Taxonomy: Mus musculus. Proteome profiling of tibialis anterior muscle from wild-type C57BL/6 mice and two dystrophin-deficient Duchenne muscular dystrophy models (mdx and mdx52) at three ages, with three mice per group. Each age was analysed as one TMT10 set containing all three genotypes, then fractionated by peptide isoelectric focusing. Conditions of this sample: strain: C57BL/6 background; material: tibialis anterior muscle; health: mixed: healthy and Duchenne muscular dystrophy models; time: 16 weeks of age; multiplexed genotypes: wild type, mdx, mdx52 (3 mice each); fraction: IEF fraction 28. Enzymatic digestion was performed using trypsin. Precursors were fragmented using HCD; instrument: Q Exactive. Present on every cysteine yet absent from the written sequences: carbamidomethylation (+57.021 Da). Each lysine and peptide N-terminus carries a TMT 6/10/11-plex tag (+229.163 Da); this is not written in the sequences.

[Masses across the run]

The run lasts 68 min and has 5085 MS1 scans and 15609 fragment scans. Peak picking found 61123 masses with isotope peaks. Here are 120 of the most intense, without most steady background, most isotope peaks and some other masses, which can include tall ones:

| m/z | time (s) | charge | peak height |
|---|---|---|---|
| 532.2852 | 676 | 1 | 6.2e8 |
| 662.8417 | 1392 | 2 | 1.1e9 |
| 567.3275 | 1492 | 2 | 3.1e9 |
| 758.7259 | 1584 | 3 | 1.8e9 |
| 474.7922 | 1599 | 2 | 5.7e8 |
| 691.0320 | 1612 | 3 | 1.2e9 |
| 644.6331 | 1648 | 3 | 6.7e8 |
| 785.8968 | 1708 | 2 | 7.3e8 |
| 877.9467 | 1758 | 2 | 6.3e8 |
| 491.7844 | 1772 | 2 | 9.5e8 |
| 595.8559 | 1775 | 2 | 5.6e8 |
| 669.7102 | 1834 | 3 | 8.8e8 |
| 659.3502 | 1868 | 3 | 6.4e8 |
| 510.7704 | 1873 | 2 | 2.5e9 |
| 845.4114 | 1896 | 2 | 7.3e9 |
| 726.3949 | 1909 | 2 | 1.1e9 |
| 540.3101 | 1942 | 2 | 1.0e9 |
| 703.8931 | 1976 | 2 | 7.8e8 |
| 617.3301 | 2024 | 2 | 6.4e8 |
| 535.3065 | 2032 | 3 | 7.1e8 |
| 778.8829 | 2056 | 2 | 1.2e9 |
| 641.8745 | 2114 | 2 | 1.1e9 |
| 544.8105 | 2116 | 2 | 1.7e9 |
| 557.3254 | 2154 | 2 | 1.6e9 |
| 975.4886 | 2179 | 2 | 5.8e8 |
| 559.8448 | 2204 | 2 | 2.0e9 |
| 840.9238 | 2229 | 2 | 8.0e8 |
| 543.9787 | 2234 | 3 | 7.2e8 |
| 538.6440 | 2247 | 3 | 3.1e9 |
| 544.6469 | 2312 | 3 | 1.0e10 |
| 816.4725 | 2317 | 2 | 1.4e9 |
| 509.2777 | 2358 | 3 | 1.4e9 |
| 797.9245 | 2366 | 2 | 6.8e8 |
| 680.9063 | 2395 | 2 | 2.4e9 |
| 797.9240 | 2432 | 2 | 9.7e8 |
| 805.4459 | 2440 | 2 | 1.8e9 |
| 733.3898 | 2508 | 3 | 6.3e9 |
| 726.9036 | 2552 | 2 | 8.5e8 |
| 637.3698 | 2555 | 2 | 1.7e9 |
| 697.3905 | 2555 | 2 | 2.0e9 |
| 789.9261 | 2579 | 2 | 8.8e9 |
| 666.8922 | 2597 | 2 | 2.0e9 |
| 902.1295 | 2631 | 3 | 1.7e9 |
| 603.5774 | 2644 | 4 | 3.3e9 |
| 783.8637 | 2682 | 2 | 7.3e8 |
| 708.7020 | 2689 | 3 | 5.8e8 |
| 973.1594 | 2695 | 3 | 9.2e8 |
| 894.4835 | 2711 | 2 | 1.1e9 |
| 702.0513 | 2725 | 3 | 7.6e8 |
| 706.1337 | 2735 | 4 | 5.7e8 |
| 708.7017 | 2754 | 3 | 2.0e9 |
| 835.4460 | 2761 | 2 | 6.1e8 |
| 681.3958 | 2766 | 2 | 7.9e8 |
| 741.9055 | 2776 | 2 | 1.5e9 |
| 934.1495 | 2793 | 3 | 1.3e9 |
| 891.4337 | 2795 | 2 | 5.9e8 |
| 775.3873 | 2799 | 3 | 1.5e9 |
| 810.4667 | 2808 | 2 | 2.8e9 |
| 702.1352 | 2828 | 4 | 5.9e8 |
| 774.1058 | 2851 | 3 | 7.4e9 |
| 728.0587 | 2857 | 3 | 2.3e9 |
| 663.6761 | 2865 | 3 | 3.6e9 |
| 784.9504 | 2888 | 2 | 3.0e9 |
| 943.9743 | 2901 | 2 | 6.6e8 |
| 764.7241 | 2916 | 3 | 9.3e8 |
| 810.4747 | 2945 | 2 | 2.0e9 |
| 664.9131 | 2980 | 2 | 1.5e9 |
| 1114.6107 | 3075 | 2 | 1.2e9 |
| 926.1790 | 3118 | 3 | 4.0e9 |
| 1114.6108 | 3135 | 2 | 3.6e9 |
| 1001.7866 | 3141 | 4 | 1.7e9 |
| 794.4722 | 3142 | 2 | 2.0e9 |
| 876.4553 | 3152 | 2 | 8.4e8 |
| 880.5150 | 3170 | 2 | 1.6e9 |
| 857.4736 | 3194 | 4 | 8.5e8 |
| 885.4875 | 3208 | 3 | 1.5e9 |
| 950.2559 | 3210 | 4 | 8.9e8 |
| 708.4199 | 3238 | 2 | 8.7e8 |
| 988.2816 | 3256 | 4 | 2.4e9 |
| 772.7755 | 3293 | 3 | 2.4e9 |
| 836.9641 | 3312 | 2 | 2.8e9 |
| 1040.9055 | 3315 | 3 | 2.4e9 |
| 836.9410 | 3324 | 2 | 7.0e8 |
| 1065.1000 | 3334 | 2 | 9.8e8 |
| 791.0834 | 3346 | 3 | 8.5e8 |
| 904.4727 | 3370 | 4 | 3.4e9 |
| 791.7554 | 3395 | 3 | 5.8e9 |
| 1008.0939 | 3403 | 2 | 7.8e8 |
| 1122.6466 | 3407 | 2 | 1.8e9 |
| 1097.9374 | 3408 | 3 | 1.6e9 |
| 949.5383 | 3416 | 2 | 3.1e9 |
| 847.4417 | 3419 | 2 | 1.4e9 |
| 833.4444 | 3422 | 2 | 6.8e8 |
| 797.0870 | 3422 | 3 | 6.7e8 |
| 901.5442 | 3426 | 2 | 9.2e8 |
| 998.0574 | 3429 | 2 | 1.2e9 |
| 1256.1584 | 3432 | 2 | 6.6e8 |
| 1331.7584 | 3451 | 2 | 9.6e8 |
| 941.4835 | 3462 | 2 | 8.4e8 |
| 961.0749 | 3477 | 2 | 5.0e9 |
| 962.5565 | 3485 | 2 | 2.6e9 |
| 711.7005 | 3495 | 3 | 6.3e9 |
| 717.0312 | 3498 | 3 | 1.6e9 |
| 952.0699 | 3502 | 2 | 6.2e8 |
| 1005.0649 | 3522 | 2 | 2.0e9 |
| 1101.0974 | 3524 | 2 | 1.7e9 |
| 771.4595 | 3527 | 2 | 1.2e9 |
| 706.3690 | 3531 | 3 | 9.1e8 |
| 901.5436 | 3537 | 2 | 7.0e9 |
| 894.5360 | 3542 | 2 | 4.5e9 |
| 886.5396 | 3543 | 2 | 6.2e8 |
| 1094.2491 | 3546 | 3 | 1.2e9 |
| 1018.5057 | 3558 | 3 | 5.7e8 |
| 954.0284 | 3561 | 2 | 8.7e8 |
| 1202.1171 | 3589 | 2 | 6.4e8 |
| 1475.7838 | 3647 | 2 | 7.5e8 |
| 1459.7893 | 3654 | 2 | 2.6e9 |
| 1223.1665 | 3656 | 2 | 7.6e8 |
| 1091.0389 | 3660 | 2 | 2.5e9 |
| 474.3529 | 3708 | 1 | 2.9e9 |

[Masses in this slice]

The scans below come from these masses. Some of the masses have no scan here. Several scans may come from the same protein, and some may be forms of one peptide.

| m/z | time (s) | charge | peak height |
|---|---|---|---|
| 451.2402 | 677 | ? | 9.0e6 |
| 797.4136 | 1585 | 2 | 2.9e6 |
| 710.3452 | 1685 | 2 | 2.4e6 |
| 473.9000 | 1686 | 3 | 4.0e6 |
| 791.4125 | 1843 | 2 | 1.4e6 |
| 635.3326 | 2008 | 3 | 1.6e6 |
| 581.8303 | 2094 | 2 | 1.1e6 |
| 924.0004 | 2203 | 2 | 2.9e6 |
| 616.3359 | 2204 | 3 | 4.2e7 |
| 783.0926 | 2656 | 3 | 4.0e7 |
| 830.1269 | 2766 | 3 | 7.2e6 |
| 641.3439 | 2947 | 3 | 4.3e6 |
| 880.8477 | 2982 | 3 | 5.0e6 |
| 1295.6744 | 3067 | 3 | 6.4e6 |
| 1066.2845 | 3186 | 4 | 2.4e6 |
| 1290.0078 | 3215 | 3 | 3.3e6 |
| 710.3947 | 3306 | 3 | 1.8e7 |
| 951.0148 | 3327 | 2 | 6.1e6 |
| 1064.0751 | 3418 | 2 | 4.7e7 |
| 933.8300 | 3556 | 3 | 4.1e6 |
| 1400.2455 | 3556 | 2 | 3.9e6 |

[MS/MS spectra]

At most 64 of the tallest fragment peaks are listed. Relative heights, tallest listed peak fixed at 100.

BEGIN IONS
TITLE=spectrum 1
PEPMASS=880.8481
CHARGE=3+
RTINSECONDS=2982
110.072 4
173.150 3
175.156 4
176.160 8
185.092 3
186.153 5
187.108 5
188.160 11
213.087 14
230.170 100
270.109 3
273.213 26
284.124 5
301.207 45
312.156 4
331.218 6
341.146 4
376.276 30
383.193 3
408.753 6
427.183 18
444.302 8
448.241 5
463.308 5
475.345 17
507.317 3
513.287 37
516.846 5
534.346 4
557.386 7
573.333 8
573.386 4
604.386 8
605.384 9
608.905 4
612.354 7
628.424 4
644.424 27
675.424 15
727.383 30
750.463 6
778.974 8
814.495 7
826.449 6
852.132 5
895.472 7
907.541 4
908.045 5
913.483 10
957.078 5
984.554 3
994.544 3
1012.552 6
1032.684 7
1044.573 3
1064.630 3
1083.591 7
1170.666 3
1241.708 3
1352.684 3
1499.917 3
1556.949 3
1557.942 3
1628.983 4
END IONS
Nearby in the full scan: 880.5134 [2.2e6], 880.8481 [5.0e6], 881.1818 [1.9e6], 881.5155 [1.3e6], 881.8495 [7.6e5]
Peptide call: APDVDVSVAGPDAALKAEVK selected as M+1
Confidence: 99%
Competing matches: -
From: AHNAK nucleoprotein (Ahnak, E9Q616)
Assigned peaks:
int(PD-28): 185.092
int(VS): 187.108
int(PD): 213.087
whole tag: 230.170
int(GPD): 270.109
a1: 273.213
int(PDA): 284.124
b1: 301.207
int(PDV): 312.156
int(AGPD): 341.146
y1: 376.276
int(PDVD): 427.183
y2: 475.345
b3: 513.287
y5^2: 516.846
y6^2: 573.386
y3: 604.386
y3 M+1: 605.384
y7^2: 608.905
b4: 612.354
y8^2: 644.424
y4: 675.424
b5: 727.383
y10^2: 750.463
y11^2: 778.974
y12^2: 814.495
b6: 826.449
b7-18: 895.472
y14^2: 907.541
y14^2 M+1: 908.045
b7: 913.483
y15^2: 957.078
a8: 984.554
b8-18: 994.544
b8: 1012.552
y5: 1032.684
b9: 1083.591
b12: 1352.684
y10: 1499.917
y11: 1556.949
y11 M+1: 1557.942

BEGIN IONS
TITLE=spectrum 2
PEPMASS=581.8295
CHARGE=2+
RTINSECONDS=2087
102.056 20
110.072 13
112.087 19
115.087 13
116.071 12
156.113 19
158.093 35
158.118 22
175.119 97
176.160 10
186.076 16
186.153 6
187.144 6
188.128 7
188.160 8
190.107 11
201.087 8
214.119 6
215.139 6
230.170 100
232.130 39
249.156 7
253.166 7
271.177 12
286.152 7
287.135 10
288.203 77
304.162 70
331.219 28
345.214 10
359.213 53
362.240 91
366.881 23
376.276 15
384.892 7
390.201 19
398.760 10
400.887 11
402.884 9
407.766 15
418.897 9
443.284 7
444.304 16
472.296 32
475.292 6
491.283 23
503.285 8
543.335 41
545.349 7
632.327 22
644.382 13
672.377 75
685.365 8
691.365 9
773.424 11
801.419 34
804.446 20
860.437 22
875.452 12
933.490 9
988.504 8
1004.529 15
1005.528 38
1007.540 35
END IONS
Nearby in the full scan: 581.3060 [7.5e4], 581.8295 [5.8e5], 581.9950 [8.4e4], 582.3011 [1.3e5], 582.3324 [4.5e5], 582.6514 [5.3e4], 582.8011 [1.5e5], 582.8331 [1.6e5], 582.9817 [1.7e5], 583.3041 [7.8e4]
Peptide call: EIWSSRR
Confidence: 35%
Competing matches: ELAAW(diox)RR, probability 20%; ESWSRLR, probability 15%; none of these, probability 30%
The evidence is split between these peptides.
Assigned peaks (top candidate):
Imm-E: 102.056
Imm-R-17: 112.087
y1-17: 158.093
y1: 175.119
whole tag: 230.170
y2: 331.219
b1: 359.213
a2: 444.304
b2: 472.296
y5: 691.365
y6: 804.446

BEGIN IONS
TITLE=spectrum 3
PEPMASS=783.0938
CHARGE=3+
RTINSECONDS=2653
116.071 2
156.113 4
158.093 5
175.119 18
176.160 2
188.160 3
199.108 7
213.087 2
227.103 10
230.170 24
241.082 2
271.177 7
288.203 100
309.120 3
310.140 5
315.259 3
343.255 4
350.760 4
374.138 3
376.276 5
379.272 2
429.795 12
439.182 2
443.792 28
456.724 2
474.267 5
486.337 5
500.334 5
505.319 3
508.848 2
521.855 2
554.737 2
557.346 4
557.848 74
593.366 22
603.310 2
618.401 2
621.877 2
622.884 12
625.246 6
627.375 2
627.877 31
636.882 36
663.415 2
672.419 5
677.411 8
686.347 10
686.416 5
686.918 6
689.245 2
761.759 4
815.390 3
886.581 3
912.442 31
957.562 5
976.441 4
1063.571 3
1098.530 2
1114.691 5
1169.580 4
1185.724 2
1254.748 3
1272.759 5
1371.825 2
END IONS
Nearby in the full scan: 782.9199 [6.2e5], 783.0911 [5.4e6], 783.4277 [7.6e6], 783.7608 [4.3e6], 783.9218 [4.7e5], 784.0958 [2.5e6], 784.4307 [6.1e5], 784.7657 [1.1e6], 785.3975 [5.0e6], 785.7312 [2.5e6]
Peptide call: LKGEIDASVPEM(ox)EADLR
Confidence: 99%
Competing matches: -
From: AHNAK nucleoprotein (Ahnak, E9Q616)
Assigned peaks:
y1-17: 158.093
y1: 175.119
int(PE-28): 199.108
int(PE): 227.103
whole tag: 230.170
y2-17: 271.177
y2: 288.203
a1: 315.259
b1: 343.255
b2^2: 350.760
int(PEM(ox)): 374.138
b3^2: 379.272
b4^2: 443.792
y4: 474.267
b5^2: 500.334
b6^2: 557.848
b7^2: 593.366
y5: 603.310
b8-18^2: 627.877
b8^2: 636.882
b9-18^2: 677.411
y6-64: 686.347
b9^2: 686.416
b9^2 M+1: 686.918
int(PEM(ox)EAD): 689.245
precursor-64^3: 761.759
y7-64: 815.390
b4: 886.581
y8-64: 912.442
y8: 976.441
b6: 1114.691
y11-64: 1169.580
b7: 1185.724
b8-18: 1254.748
b8: 1272.759
b9: 1371.825

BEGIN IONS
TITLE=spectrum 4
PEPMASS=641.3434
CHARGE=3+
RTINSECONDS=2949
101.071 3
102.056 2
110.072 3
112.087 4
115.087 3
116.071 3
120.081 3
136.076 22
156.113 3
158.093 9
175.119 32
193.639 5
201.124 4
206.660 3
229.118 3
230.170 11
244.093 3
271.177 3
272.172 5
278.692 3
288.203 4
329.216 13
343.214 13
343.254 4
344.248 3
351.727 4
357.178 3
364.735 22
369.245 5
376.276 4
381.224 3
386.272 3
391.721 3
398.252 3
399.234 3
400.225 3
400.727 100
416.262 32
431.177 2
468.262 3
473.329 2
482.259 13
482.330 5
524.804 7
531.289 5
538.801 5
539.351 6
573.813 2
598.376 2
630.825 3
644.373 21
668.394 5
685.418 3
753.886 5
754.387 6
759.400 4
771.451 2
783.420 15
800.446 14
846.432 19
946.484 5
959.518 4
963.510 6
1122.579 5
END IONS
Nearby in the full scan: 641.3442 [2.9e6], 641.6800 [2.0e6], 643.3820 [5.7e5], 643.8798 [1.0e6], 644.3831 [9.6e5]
Peptide call: RIGEDYISDLDQLR
Confidence: 99%
Competing matches: -
From: Glycogen phosphorylase, muscle form (Pygm, Q9WUB3)
Assigned peaks:
Imm-Q: 101.071
Imm-E: 102.056
Imm-R-17: 112.087
Imm-Y: 136.076
y1-17: 158.093
y1: 175.119
b1^2: 193.639
int(IS): 201.124
int(DL): 229.118
whole tag: 230.170
int(DQ): 244.093
y2-17: 271.177
b3^2: 278.692
y2: 288.203
b4^2: 343.214
int(LDQ): 357.178
b1: 386.272
b5-18^2: 391.721
y3-18: 398.252
y3-17: 399.234
b5^2: 400.727
y3: 416.262
int(SDLD): 431.177
b6^2: 482.259
b2-17: 482.330
y4: 531.289
b7^2: 538.801
b3-17: 539.351
b9-18^2: 630.825
y5: 644.373
b4-17: 668.394
b4: 685.418
b11^2: 753.886
b11^2 M+1: 754.387
y6: 759.400
b5-17: 783.420
b5: 800.446
y7: 846.432
b6-17: 946.484
y8: 959.518
b6: 963.510
y9: 1122.579

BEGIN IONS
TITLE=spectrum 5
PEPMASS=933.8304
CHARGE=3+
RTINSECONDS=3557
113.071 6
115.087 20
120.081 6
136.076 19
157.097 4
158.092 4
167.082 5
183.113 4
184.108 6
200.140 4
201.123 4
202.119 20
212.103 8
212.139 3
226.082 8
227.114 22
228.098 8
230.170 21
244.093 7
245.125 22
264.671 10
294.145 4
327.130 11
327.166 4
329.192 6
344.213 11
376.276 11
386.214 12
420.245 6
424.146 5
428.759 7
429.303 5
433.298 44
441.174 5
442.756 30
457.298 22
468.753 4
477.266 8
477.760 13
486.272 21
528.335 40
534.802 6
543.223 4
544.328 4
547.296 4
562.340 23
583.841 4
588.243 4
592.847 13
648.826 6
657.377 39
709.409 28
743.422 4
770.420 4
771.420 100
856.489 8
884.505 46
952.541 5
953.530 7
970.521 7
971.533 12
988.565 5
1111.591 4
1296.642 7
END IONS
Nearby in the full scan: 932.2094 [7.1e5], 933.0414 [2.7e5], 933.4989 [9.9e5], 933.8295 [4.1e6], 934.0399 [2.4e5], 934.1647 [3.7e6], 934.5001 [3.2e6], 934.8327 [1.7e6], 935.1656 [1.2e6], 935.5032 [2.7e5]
Peptide call: NLAENISRVLYPNDNFFEGK selected as M+1
Confidence: 85%
Competing matches: NLAENISRVLYPN(deam)DNFFEGK, probability 5%
Either deamidation, or the instrument picked a heavier isotope.
From: Glycogen phosphorylase, muscle form (Pygm, Q9WUB3) (or a close relative)
Assigned peaks (top candidate):
Imm-F: 120.081
Imm-Y: 136.076
int(IS-18): 183.113
int(PN-28): 184.108
int(IS): 201.123
int(PN): 212.103
int(EN-18): 226.082
whole tag: 230.170
int(EN): 244.093
int(PND): 327.130
b1: 344.213
y1: 376.276
a2: 429.303
y2: 433.298
int(PNDN): 441.174
b2: 457.298
b3: 528.335
y3-18: 544.328
y3: 562.340
int(PNDNF): 588.243
y9^2: 648.826
b4: 657.377
y4: 709.409
b11-17^2: 743.422
b5: 771.420
b6: 884.505
b7-18: 953.530
y6: 970.521
b7: 971.533
y9: 1296.642

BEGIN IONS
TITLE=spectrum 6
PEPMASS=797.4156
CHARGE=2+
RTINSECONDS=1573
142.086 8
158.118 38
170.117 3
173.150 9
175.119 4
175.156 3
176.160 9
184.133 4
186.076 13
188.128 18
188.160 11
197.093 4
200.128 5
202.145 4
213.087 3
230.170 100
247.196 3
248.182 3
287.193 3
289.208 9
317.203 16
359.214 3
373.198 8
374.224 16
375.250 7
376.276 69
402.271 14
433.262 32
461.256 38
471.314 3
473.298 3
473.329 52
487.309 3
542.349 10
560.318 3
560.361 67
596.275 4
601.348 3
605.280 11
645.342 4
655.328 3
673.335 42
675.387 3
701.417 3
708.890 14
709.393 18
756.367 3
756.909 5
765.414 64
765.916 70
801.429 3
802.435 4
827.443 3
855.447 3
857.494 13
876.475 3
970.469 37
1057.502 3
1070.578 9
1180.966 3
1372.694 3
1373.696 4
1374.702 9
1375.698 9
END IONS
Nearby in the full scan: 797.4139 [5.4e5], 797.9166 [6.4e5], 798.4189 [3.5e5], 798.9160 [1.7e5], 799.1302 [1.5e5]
Peptide call: SGSPDM(ox)VDSPK
Confidence: 99%
Competing matches: -
From: Unconventional myosin-XVIIIa (Myo18a, A0A4Y5WWJ7)
Assigned peaks:
whole tag: 230.170
a1: 289.208
b1: 317.203
b2: 374.224
y1: 376.276
a3: 433.262
b3: 461.256
y2: 473.329
y3-18: 542.349
y3: 560.361
a5: 645.342
b5-18: 655.328
b5: 673.335
y4: 675.387
precursor-64^2: 765.414
precursor-64^2 M+1: 765.916
b7-64: 855.447
y6-64: 857.494
b8-64: 970.469
b9-64: 1057.502

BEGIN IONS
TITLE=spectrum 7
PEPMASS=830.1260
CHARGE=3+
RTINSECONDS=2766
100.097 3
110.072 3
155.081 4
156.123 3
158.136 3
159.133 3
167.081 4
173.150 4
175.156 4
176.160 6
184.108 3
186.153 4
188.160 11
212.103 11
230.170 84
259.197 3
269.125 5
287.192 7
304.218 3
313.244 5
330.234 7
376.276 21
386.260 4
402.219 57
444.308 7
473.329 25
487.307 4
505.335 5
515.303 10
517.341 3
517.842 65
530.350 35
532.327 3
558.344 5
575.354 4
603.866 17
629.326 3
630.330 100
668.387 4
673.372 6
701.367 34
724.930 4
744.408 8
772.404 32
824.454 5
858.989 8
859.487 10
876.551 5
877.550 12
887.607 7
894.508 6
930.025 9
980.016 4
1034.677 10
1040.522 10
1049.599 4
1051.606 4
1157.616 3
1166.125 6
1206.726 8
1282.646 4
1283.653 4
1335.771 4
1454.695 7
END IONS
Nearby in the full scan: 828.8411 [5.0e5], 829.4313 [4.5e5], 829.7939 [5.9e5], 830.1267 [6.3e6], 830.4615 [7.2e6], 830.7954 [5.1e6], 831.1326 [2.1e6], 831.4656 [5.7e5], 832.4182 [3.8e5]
Peptide call: GDLDAAGPNLEGDFKGPK
Confidence: 99%
Competing matches: -
From: AHNAK nucleoprotein (Ahnak, E9Q616)
Assigned peaks:
int(GP): 155.081
int(PN-28): 184.108
int(PN): 212.103
whole tag: 230.170
a1: 259.197
int(GPN): 269.125
b1: 287.192
y1: 376.276
b2: 402.219
y4^2: 444.308
y2: 473.329
a3: 487.307
int(FK): 505.335
b3: 515.303
y5^2: 517.842
y3: 530.350
y6^2: 575.354
y7^2: 603.866
b4: 630.330
y8^2: 668.387
a5: 673.372
b5: 701.367
y9^2: 724.930
a6: 744.408
b6: 772.404
precursor-17^3: 824.454
y12^2: 858.989
y12^2 M+1: 859.487
y4: 887.607
y13^2: 894.508
y14^2: 930.025
b15^2: 980.016
y5: 1034.677
b9: 1040.522
y7: 1206.726
b11: 1282.646
b11 M+1: 1283.653
y8: 1335.771
b13: 1454.695

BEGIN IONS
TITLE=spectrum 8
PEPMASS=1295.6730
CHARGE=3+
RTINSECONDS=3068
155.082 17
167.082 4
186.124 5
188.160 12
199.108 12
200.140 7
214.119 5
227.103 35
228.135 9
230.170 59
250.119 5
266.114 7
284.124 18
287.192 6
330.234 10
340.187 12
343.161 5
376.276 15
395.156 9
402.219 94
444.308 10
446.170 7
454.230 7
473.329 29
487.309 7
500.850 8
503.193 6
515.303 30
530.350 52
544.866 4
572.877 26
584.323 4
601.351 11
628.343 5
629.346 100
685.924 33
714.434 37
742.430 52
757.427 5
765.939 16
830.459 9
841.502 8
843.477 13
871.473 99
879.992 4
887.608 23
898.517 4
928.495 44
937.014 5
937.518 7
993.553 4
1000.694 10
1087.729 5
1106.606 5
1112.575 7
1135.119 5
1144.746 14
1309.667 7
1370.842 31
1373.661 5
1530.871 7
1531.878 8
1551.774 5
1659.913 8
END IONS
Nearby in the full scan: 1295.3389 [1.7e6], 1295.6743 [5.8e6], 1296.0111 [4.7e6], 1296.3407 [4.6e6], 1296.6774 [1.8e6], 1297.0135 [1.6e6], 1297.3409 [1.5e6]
Peptide call: GDINIEGPSM(ox)NIEGPELNVECPEGSLKGPK selected as M+1
Confidence: 98%
Competing matches: -
From: AHNAK nucleoprotein (Ahnak, E9Q616)
Assigned peaks:
int(GP): 155.082
int(NV-28): 186.124
int(PE-28): 199.108
int(IN-28): 200.140
int(NV): 214.119
int(PE): 227.103
int(IN): 228.135
whole tag: 230.170
int(EGP-18): 266.114
int(EGP): 284.124
b1: 287.192
int(PEL): 340.187
int(DIN): 343.161
y1: 376.276
b2: 402.219
y4^2: 444.308
int(PSM(ox)N): 446.170
int(PELN): 454.230
y2: 473.329
a3: 487.309
y5^2: 500.850
int(NVEC): 503.193
b3: 515.303
y3: 530.350
y7^2: 572.877
a4: 601.351
b4: 629.346
y9^2: 685.924
a5: 714.434
b5: 742.430
y10-17^2: 757.427
y10^2: 765.939
y11^2: 830.459
int(PEGSLK): 841.502
a6: 843.477
b6: 871.473
y12^2: 879.992
y4: 887.608
b7: 928.495
y13^2: 937.014
y13^2 M+1: 937.518
y14^2: 993.553
y5: 1000.694
y6: 1087.729
y16^2: 1106.606
b9: 1112.575
y17^2: 1135.119
y7: 1144.746
b11-64: 1309.667
y9: 1370.842
b11: 1373.661
y10: 1530.871
y10 M+1: 1531.878
y11: 1659.913

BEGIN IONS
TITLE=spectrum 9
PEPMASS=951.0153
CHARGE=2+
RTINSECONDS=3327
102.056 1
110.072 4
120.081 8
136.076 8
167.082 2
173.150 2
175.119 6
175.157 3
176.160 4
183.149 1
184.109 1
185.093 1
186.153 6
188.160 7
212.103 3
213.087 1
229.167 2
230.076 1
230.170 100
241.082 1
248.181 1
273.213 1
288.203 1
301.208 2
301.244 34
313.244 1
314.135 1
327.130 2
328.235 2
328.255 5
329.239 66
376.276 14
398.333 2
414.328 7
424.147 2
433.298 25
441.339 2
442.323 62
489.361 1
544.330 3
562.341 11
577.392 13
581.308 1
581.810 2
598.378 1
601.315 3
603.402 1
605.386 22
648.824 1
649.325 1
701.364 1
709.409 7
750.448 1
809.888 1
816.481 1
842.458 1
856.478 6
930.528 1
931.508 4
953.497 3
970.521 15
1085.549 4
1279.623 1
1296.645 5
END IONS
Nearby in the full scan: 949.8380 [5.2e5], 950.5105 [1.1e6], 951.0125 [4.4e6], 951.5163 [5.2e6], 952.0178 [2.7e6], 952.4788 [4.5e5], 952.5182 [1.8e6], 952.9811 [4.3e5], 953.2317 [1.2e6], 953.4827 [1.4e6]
Peptide call: VLYPNDNFFEGK
Confidence: 99%
Competing matches: -
From: Glycogen phosphorylase, muscle form (Pygm, Q9WUB3) (or a close relative)
Assigned peaks:
Imm-E: 102.056
Imm-F: 120.081
Imm-Y: 136.076
int(PN-28): 184.109
int(PN): 212.103
int(ND): 230.076
whole tag: 230.170
a1: 301.244
int(PND): 327.130
b1: 329.239
y1: 376.276
a2: 414.328
y2: 433.298
b2: 442.323
y3-18: 544.330
y3: 562.341
a3: 577.392
b3: 605.386
y9^2: 648.824
y9^2 M+1: 649.325
y4: 709.409
b5: 816.481
y5: 856.478
b6: 931.508
y6-17: 953.497
y6: 970.521
y7: 1085.549
y9-17: 1279.623
y9: 1296.645

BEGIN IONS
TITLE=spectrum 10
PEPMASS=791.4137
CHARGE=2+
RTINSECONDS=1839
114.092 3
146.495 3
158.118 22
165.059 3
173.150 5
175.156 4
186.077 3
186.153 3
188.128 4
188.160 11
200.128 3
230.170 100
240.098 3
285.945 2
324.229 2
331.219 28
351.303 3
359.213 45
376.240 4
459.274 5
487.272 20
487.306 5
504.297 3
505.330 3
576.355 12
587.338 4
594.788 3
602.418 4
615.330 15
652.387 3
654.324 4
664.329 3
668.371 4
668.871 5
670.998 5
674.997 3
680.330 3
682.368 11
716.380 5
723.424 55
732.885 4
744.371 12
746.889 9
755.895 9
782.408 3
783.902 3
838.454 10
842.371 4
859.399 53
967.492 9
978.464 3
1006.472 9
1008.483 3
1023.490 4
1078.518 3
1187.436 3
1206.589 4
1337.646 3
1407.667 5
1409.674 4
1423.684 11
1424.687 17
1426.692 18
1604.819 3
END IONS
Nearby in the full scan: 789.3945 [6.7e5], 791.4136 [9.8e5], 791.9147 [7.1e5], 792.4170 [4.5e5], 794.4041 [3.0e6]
Peptide call: EQQEDFKEA
Confidence: 99%
Competing matches: -
From: Myosin light chain 1/3, skeletal muscle isoform (Myl1, P05977)
Assigned peaks:
whole tag: 230.170
a1: 331.219
b1: 359.213
a2: 459.274
b2: 487.272
int(KE): 487.306
int(FK): 505.330
y3: 576.355
a3: 587.338
b3: 615.330
b7^2: 682.368
a4: 716.380
y4: 723.424
b4: 744.371
b8^2: 746.889
precursor-18^2: 782.408
y5: 838.454
b5-17: 842.371
b5: 859.399
y6: 967.492
b6: 1006.472
y7-17: 1078.518
y8-17: 1206.589

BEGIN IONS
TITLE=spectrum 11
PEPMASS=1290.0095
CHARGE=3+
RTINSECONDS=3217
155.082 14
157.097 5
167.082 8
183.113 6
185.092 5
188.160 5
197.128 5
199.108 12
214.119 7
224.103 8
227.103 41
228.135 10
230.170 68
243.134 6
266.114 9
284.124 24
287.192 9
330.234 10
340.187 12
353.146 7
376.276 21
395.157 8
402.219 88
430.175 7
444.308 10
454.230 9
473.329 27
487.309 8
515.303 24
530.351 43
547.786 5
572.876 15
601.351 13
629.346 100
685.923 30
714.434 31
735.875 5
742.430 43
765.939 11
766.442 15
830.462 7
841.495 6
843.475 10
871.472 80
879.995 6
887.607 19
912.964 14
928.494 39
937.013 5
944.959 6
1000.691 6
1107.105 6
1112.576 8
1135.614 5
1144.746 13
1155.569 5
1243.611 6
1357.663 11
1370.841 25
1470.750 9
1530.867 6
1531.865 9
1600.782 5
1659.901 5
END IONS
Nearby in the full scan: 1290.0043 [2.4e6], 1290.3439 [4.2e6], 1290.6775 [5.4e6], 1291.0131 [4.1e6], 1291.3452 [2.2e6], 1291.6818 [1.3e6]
Peptide call: GDINIEGPSMNIEGPELNVECPEGSLKGPK
Confidence: 99%
Competing matches: -
From: AHNAK nucleoprotein (Ahnak, E9Q616)
Assigned peaks:
int(GP): 155.082
int(PS-28): 157.097
int(PS-18): 167.082
int(PS): 185.092
int(PE-28): 199.108
int(NV): 214.119
int(PE): 227.103
int(IN): 228.135
whole tag: 230.170
int(IE): 243.134
int(EGP-18): 266.114
int(EGP): 284.124
b1: 287.192
int(PEL): 340.187
y1: 376.276
b2: 402.219
int(PSMN): 430.175
y4^2: 444.308
int(PELN): 454.230
y2: 473.329
a3: 487.309
b3: 515.303
y3: 530.351
y7^2: 572.876
a4: 601.351
b4: 629.346
y9^2: 685.923
a5: 714.434
b5: 742.430
y10^2: 765.939
y10^2 M+1: 766.442
y11^2: 830.462
int(PEGSLK): 841.495
a6: 843.475
b6: 871.472
y12^2: 879.995
y4: 887.607
b7: 928.494
y13^2: 937.013
y5: 1000.691
b9: 1112.576
y7: 1144.746
b10: 1243.611
b11: 1357.663
y9: 1370.841
b12: 1470.750
y10: 1530.867
y10 M+1: 1531.865
y11: 1659.901

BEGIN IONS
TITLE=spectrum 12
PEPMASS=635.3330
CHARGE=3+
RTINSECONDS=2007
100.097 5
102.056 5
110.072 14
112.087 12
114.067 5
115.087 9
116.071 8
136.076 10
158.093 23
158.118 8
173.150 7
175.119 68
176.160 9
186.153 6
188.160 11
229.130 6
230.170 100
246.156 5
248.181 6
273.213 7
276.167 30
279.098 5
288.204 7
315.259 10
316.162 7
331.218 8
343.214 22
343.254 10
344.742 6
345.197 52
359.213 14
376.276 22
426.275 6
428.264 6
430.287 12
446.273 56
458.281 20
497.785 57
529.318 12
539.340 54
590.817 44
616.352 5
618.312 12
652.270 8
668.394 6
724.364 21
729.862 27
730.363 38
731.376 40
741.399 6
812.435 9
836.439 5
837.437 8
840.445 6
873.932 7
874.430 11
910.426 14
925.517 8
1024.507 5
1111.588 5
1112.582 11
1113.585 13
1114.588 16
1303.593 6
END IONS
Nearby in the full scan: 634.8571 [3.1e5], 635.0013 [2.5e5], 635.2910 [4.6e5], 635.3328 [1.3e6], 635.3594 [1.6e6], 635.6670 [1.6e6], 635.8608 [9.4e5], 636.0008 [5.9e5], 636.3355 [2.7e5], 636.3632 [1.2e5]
Peptide call: EKYN(deam)ADYDLSAR
Confidence: 98%
Competing matches: -
From: Metaxin-1 (Mtx1, P47802)
Assigned peaks:
Imm-E: 102.056
Imm-R-17: 112.087
Imm-Y: 136.076
y1-17: 158.093
y1: 175.119
y2-17: 229.130
whole tag: 230.170
y2: 246.156
y3-17: 316.162
a1: 331.218
b1: 359.213
y4-18: 428.264
y4: 446.273
b4^2: 497.785
b6^2: 590.817
y6: 724.364
b8^2: 729.862
b8^2 M+1: 730.363
y8: 910.426

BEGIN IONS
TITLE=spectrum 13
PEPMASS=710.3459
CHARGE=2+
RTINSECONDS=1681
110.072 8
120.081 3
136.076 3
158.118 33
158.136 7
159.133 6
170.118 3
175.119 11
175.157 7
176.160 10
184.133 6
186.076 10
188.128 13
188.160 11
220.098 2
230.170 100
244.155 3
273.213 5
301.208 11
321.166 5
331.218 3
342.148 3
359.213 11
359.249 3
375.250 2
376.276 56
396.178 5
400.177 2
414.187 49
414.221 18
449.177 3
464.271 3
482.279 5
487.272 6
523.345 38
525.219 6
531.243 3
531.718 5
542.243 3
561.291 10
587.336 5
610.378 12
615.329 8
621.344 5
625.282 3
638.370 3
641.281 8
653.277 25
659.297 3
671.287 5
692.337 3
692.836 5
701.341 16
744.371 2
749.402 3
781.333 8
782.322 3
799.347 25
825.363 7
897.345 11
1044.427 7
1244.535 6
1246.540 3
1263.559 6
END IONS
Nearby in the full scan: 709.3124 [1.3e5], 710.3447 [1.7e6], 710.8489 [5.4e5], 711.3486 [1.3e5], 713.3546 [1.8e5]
Compared with scan 10, this peptide measures about 162.14 Da lighter. The peaks in common include scan 10's b1, b2 and b3.
Peptide call: EQQEDFK plus a calcium ion in place of two protons (+37.947 Da), site not determined
Confidence: 90%
Competing matches: -
From: Myosin light chain 1/3, skeletal muscle isoform (Myl1, P05977)
Assigned peaks:
Imm-F: 120.081
whole tag: 230.170
a1: 331.218
b1: 359.213
y1-17: 359.249
y1: 376.276
b2: 487.272
y2: 523.345
y6^2: 531.243
a3: 587.336
b3: 615.329
y3-17: 621.344
y3: 638.370
precursor-18^2: 701.341
b4: 782.322
b5: 897.345
b6: 1044.427

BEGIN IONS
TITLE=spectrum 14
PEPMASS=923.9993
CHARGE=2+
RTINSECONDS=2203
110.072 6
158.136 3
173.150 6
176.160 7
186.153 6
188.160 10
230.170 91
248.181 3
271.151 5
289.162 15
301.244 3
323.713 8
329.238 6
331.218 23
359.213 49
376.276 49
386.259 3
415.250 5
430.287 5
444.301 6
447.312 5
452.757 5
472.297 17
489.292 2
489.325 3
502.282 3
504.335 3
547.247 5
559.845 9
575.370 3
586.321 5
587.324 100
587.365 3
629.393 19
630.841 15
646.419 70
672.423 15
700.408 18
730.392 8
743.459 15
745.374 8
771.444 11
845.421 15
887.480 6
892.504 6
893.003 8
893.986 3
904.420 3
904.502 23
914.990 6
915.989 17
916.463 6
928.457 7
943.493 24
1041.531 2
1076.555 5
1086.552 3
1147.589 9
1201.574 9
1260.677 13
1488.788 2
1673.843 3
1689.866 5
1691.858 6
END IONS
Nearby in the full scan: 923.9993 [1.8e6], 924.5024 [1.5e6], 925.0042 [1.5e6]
Peptide call: ELDIAGDE(me)DNRK
Confidence: 90%
Competing matches: -
From: SH3 domain-binding glutamic acid-rich protein (Sh3bgr, Q9WUZ7)
Assigned peaks:
whole tag: 230.170
int(NR): 271.151
a1: 331.218
b1: 359.213
y1: 376.276
a2: 444.301
b2: 472.297
b3: 587.324
y3-17: 629.393
y9^2: 630.841
y3: 646.419
b4: 700.408
b5: 771.444
y5-17: 887.480
y5: 904.502
precursor-18^2: 914.990
b7: 943.493
y7: 1076.555
b8: 1086.552
y8: 1147.589
b9: 1201.574
y9: 1260.677
y11: 1488.788

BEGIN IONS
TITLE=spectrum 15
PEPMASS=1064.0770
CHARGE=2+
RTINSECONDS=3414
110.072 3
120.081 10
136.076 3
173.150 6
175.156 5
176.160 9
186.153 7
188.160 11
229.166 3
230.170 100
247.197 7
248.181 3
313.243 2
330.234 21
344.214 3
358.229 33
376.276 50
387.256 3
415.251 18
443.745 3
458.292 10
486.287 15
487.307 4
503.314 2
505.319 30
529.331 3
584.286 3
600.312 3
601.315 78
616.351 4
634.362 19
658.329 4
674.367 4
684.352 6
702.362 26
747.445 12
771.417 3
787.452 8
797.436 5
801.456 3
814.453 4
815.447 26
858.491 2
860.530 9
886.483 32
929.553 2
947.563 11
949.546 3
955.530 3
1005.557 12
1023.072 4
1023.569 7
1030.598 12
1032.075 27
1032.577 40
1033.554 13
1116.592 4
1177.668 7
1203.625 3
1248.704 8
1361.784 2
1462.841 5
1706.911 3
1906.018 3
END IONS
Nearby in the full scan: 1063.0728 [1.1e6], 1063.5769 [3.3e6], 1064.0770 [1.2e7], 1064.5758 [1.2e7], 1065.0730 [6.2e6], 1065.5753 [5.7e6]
Peptide call: QGADTLAFM(ox)SLLEEK
Confidence: 99%
Competing matches: -
From: Metaxin-1 (Mtx1, P47802)
Assigned peaks:
Imm-F: 120.081
whole tag: 230.170
a1: 330.234
b1: 358.229
y1: 376.276
a2: 387.256
b2: 415.251
a3: 458.292
b3: 486.287
y2-18: 487.307
y2: 505.319
b4-17: 584.286
b4: 601.315
y3-18: 616.351
y3: 634.362
a5: 674.367
b5-18: 684.352
b5: 702.362
y4: 747.445
a6: 787.452
b6-18: 797.436
b6: 815.447
a7: 858.491
y5: 860.530
b7: 886.483
y6-18: 929.553
y6: 947.563
a8: 1005.557
y7-64: 1030.598
precursor-64^2: 1032.075
precursor-64^2 M+1: 1032.577
b8: 1033.554
b9-64: 1116.592
y8-64: 1177.668
b10-64: 1203.625
y9-64: 1248.704
y10-64: 1361.784
y11-64: 1462.841

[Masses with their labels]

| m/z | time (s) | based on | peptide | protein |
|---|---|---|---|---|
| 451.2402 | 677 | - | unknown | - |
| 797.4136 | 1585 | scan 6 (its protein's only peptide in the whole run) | SGSPDM(ox)VDSPK | Myo18a (rests on one peptide) |
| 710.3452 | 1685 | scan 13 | EQQEDFK with a calcium ion in place of two protons (+37.947 Da); the site is not settled | Myl1 |
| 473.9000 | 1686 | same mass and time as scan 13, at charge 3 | EQQEDFK with a calcium ion in place of two protons (+37.947 Da); the site is not settled | Myl1 |
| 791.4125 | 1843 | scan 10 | EQQEDFKEA | Myl1 |
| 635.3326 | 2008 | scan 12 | EKYN(deam)ADYDLSAR | Mtx1 |
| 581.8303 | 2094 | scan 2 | EIWSSRR (only a guess) | - |
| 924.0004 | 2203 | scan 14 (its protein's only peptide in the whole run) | ELDIAGDE(me)DNRK | Sh3bgr (rests on one peptide) |
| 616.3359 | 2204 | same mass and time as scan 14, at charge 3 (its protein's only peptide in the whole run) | ELDIAGDE(me)DNRK | Sh3bgr (rests on one peptide) |
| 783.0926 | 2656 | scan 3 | LKGEIDASVPEM(ox)EADLR | Ahnak |
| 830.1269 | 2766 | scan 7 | GDLDAAGPNLEGDFKGPK | Ahnak |
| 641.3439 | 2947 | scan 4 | RIGEDYISDLDQLR | Pygm |
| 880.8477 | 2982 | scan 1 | APDVDVSVAGPDAALKAEVK selected as M+1 | Ahnak |
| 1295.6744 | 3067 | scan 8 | GDINIEGPSM(ox)NIEGPELNVECPEGSLKGPK selected as M+1 | Ahnak |
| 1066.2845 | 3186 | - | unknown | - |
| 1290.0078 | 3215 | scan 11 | GDINIEGPSMNIEGPELNVECPEGSLKGPK | Ahnak |
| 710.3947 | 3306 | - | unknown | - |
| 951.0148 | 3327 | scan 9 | VLYPNDNFFEGK | Pygm (or a close relative) |
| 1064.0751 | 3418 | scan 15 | QGADTLAFM(ox)SLLEEK | Mtx1 |
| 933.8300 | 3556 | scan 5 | NLAENISRVLYPNDNFFEGK selected as M+1 | Pygm (or a close relative) |
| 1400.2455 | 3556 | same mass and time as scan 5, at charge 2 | NLAENISRVLYPNDNFFEGK selected as M+1 | Pygm (or a close relative) |

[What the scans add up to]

- Scans 1, 3, 7, 8 and 11: 4 peptides of AHNAK nucleoprotein (Ahnak, E9Q616). These scans cover residues 1907-1923, 3159-3176, 3229-3258 and 4837-4856 of its 5656 residues.
- Scans 4, 5 and 9: 3 peptides of Glycogen phosphorylase, muscle form (Pygm, Q9WUB3). These scans cover residues 271-290 and 507-520 of its 842 residues. 2 of the peptides could also come from a close relative.
- Scans 10 and 13: 2 peptides of Myosin light chain 1/3, skeletal muscle isoform (Myl1, P05977). These scans cover residues 44-52 of its 188 residues.
- Scans 12 and 15: 2 peptides of Metaxin-1 (Mtx1, P47802). These scans cover residues 77-103 of its 317 residues.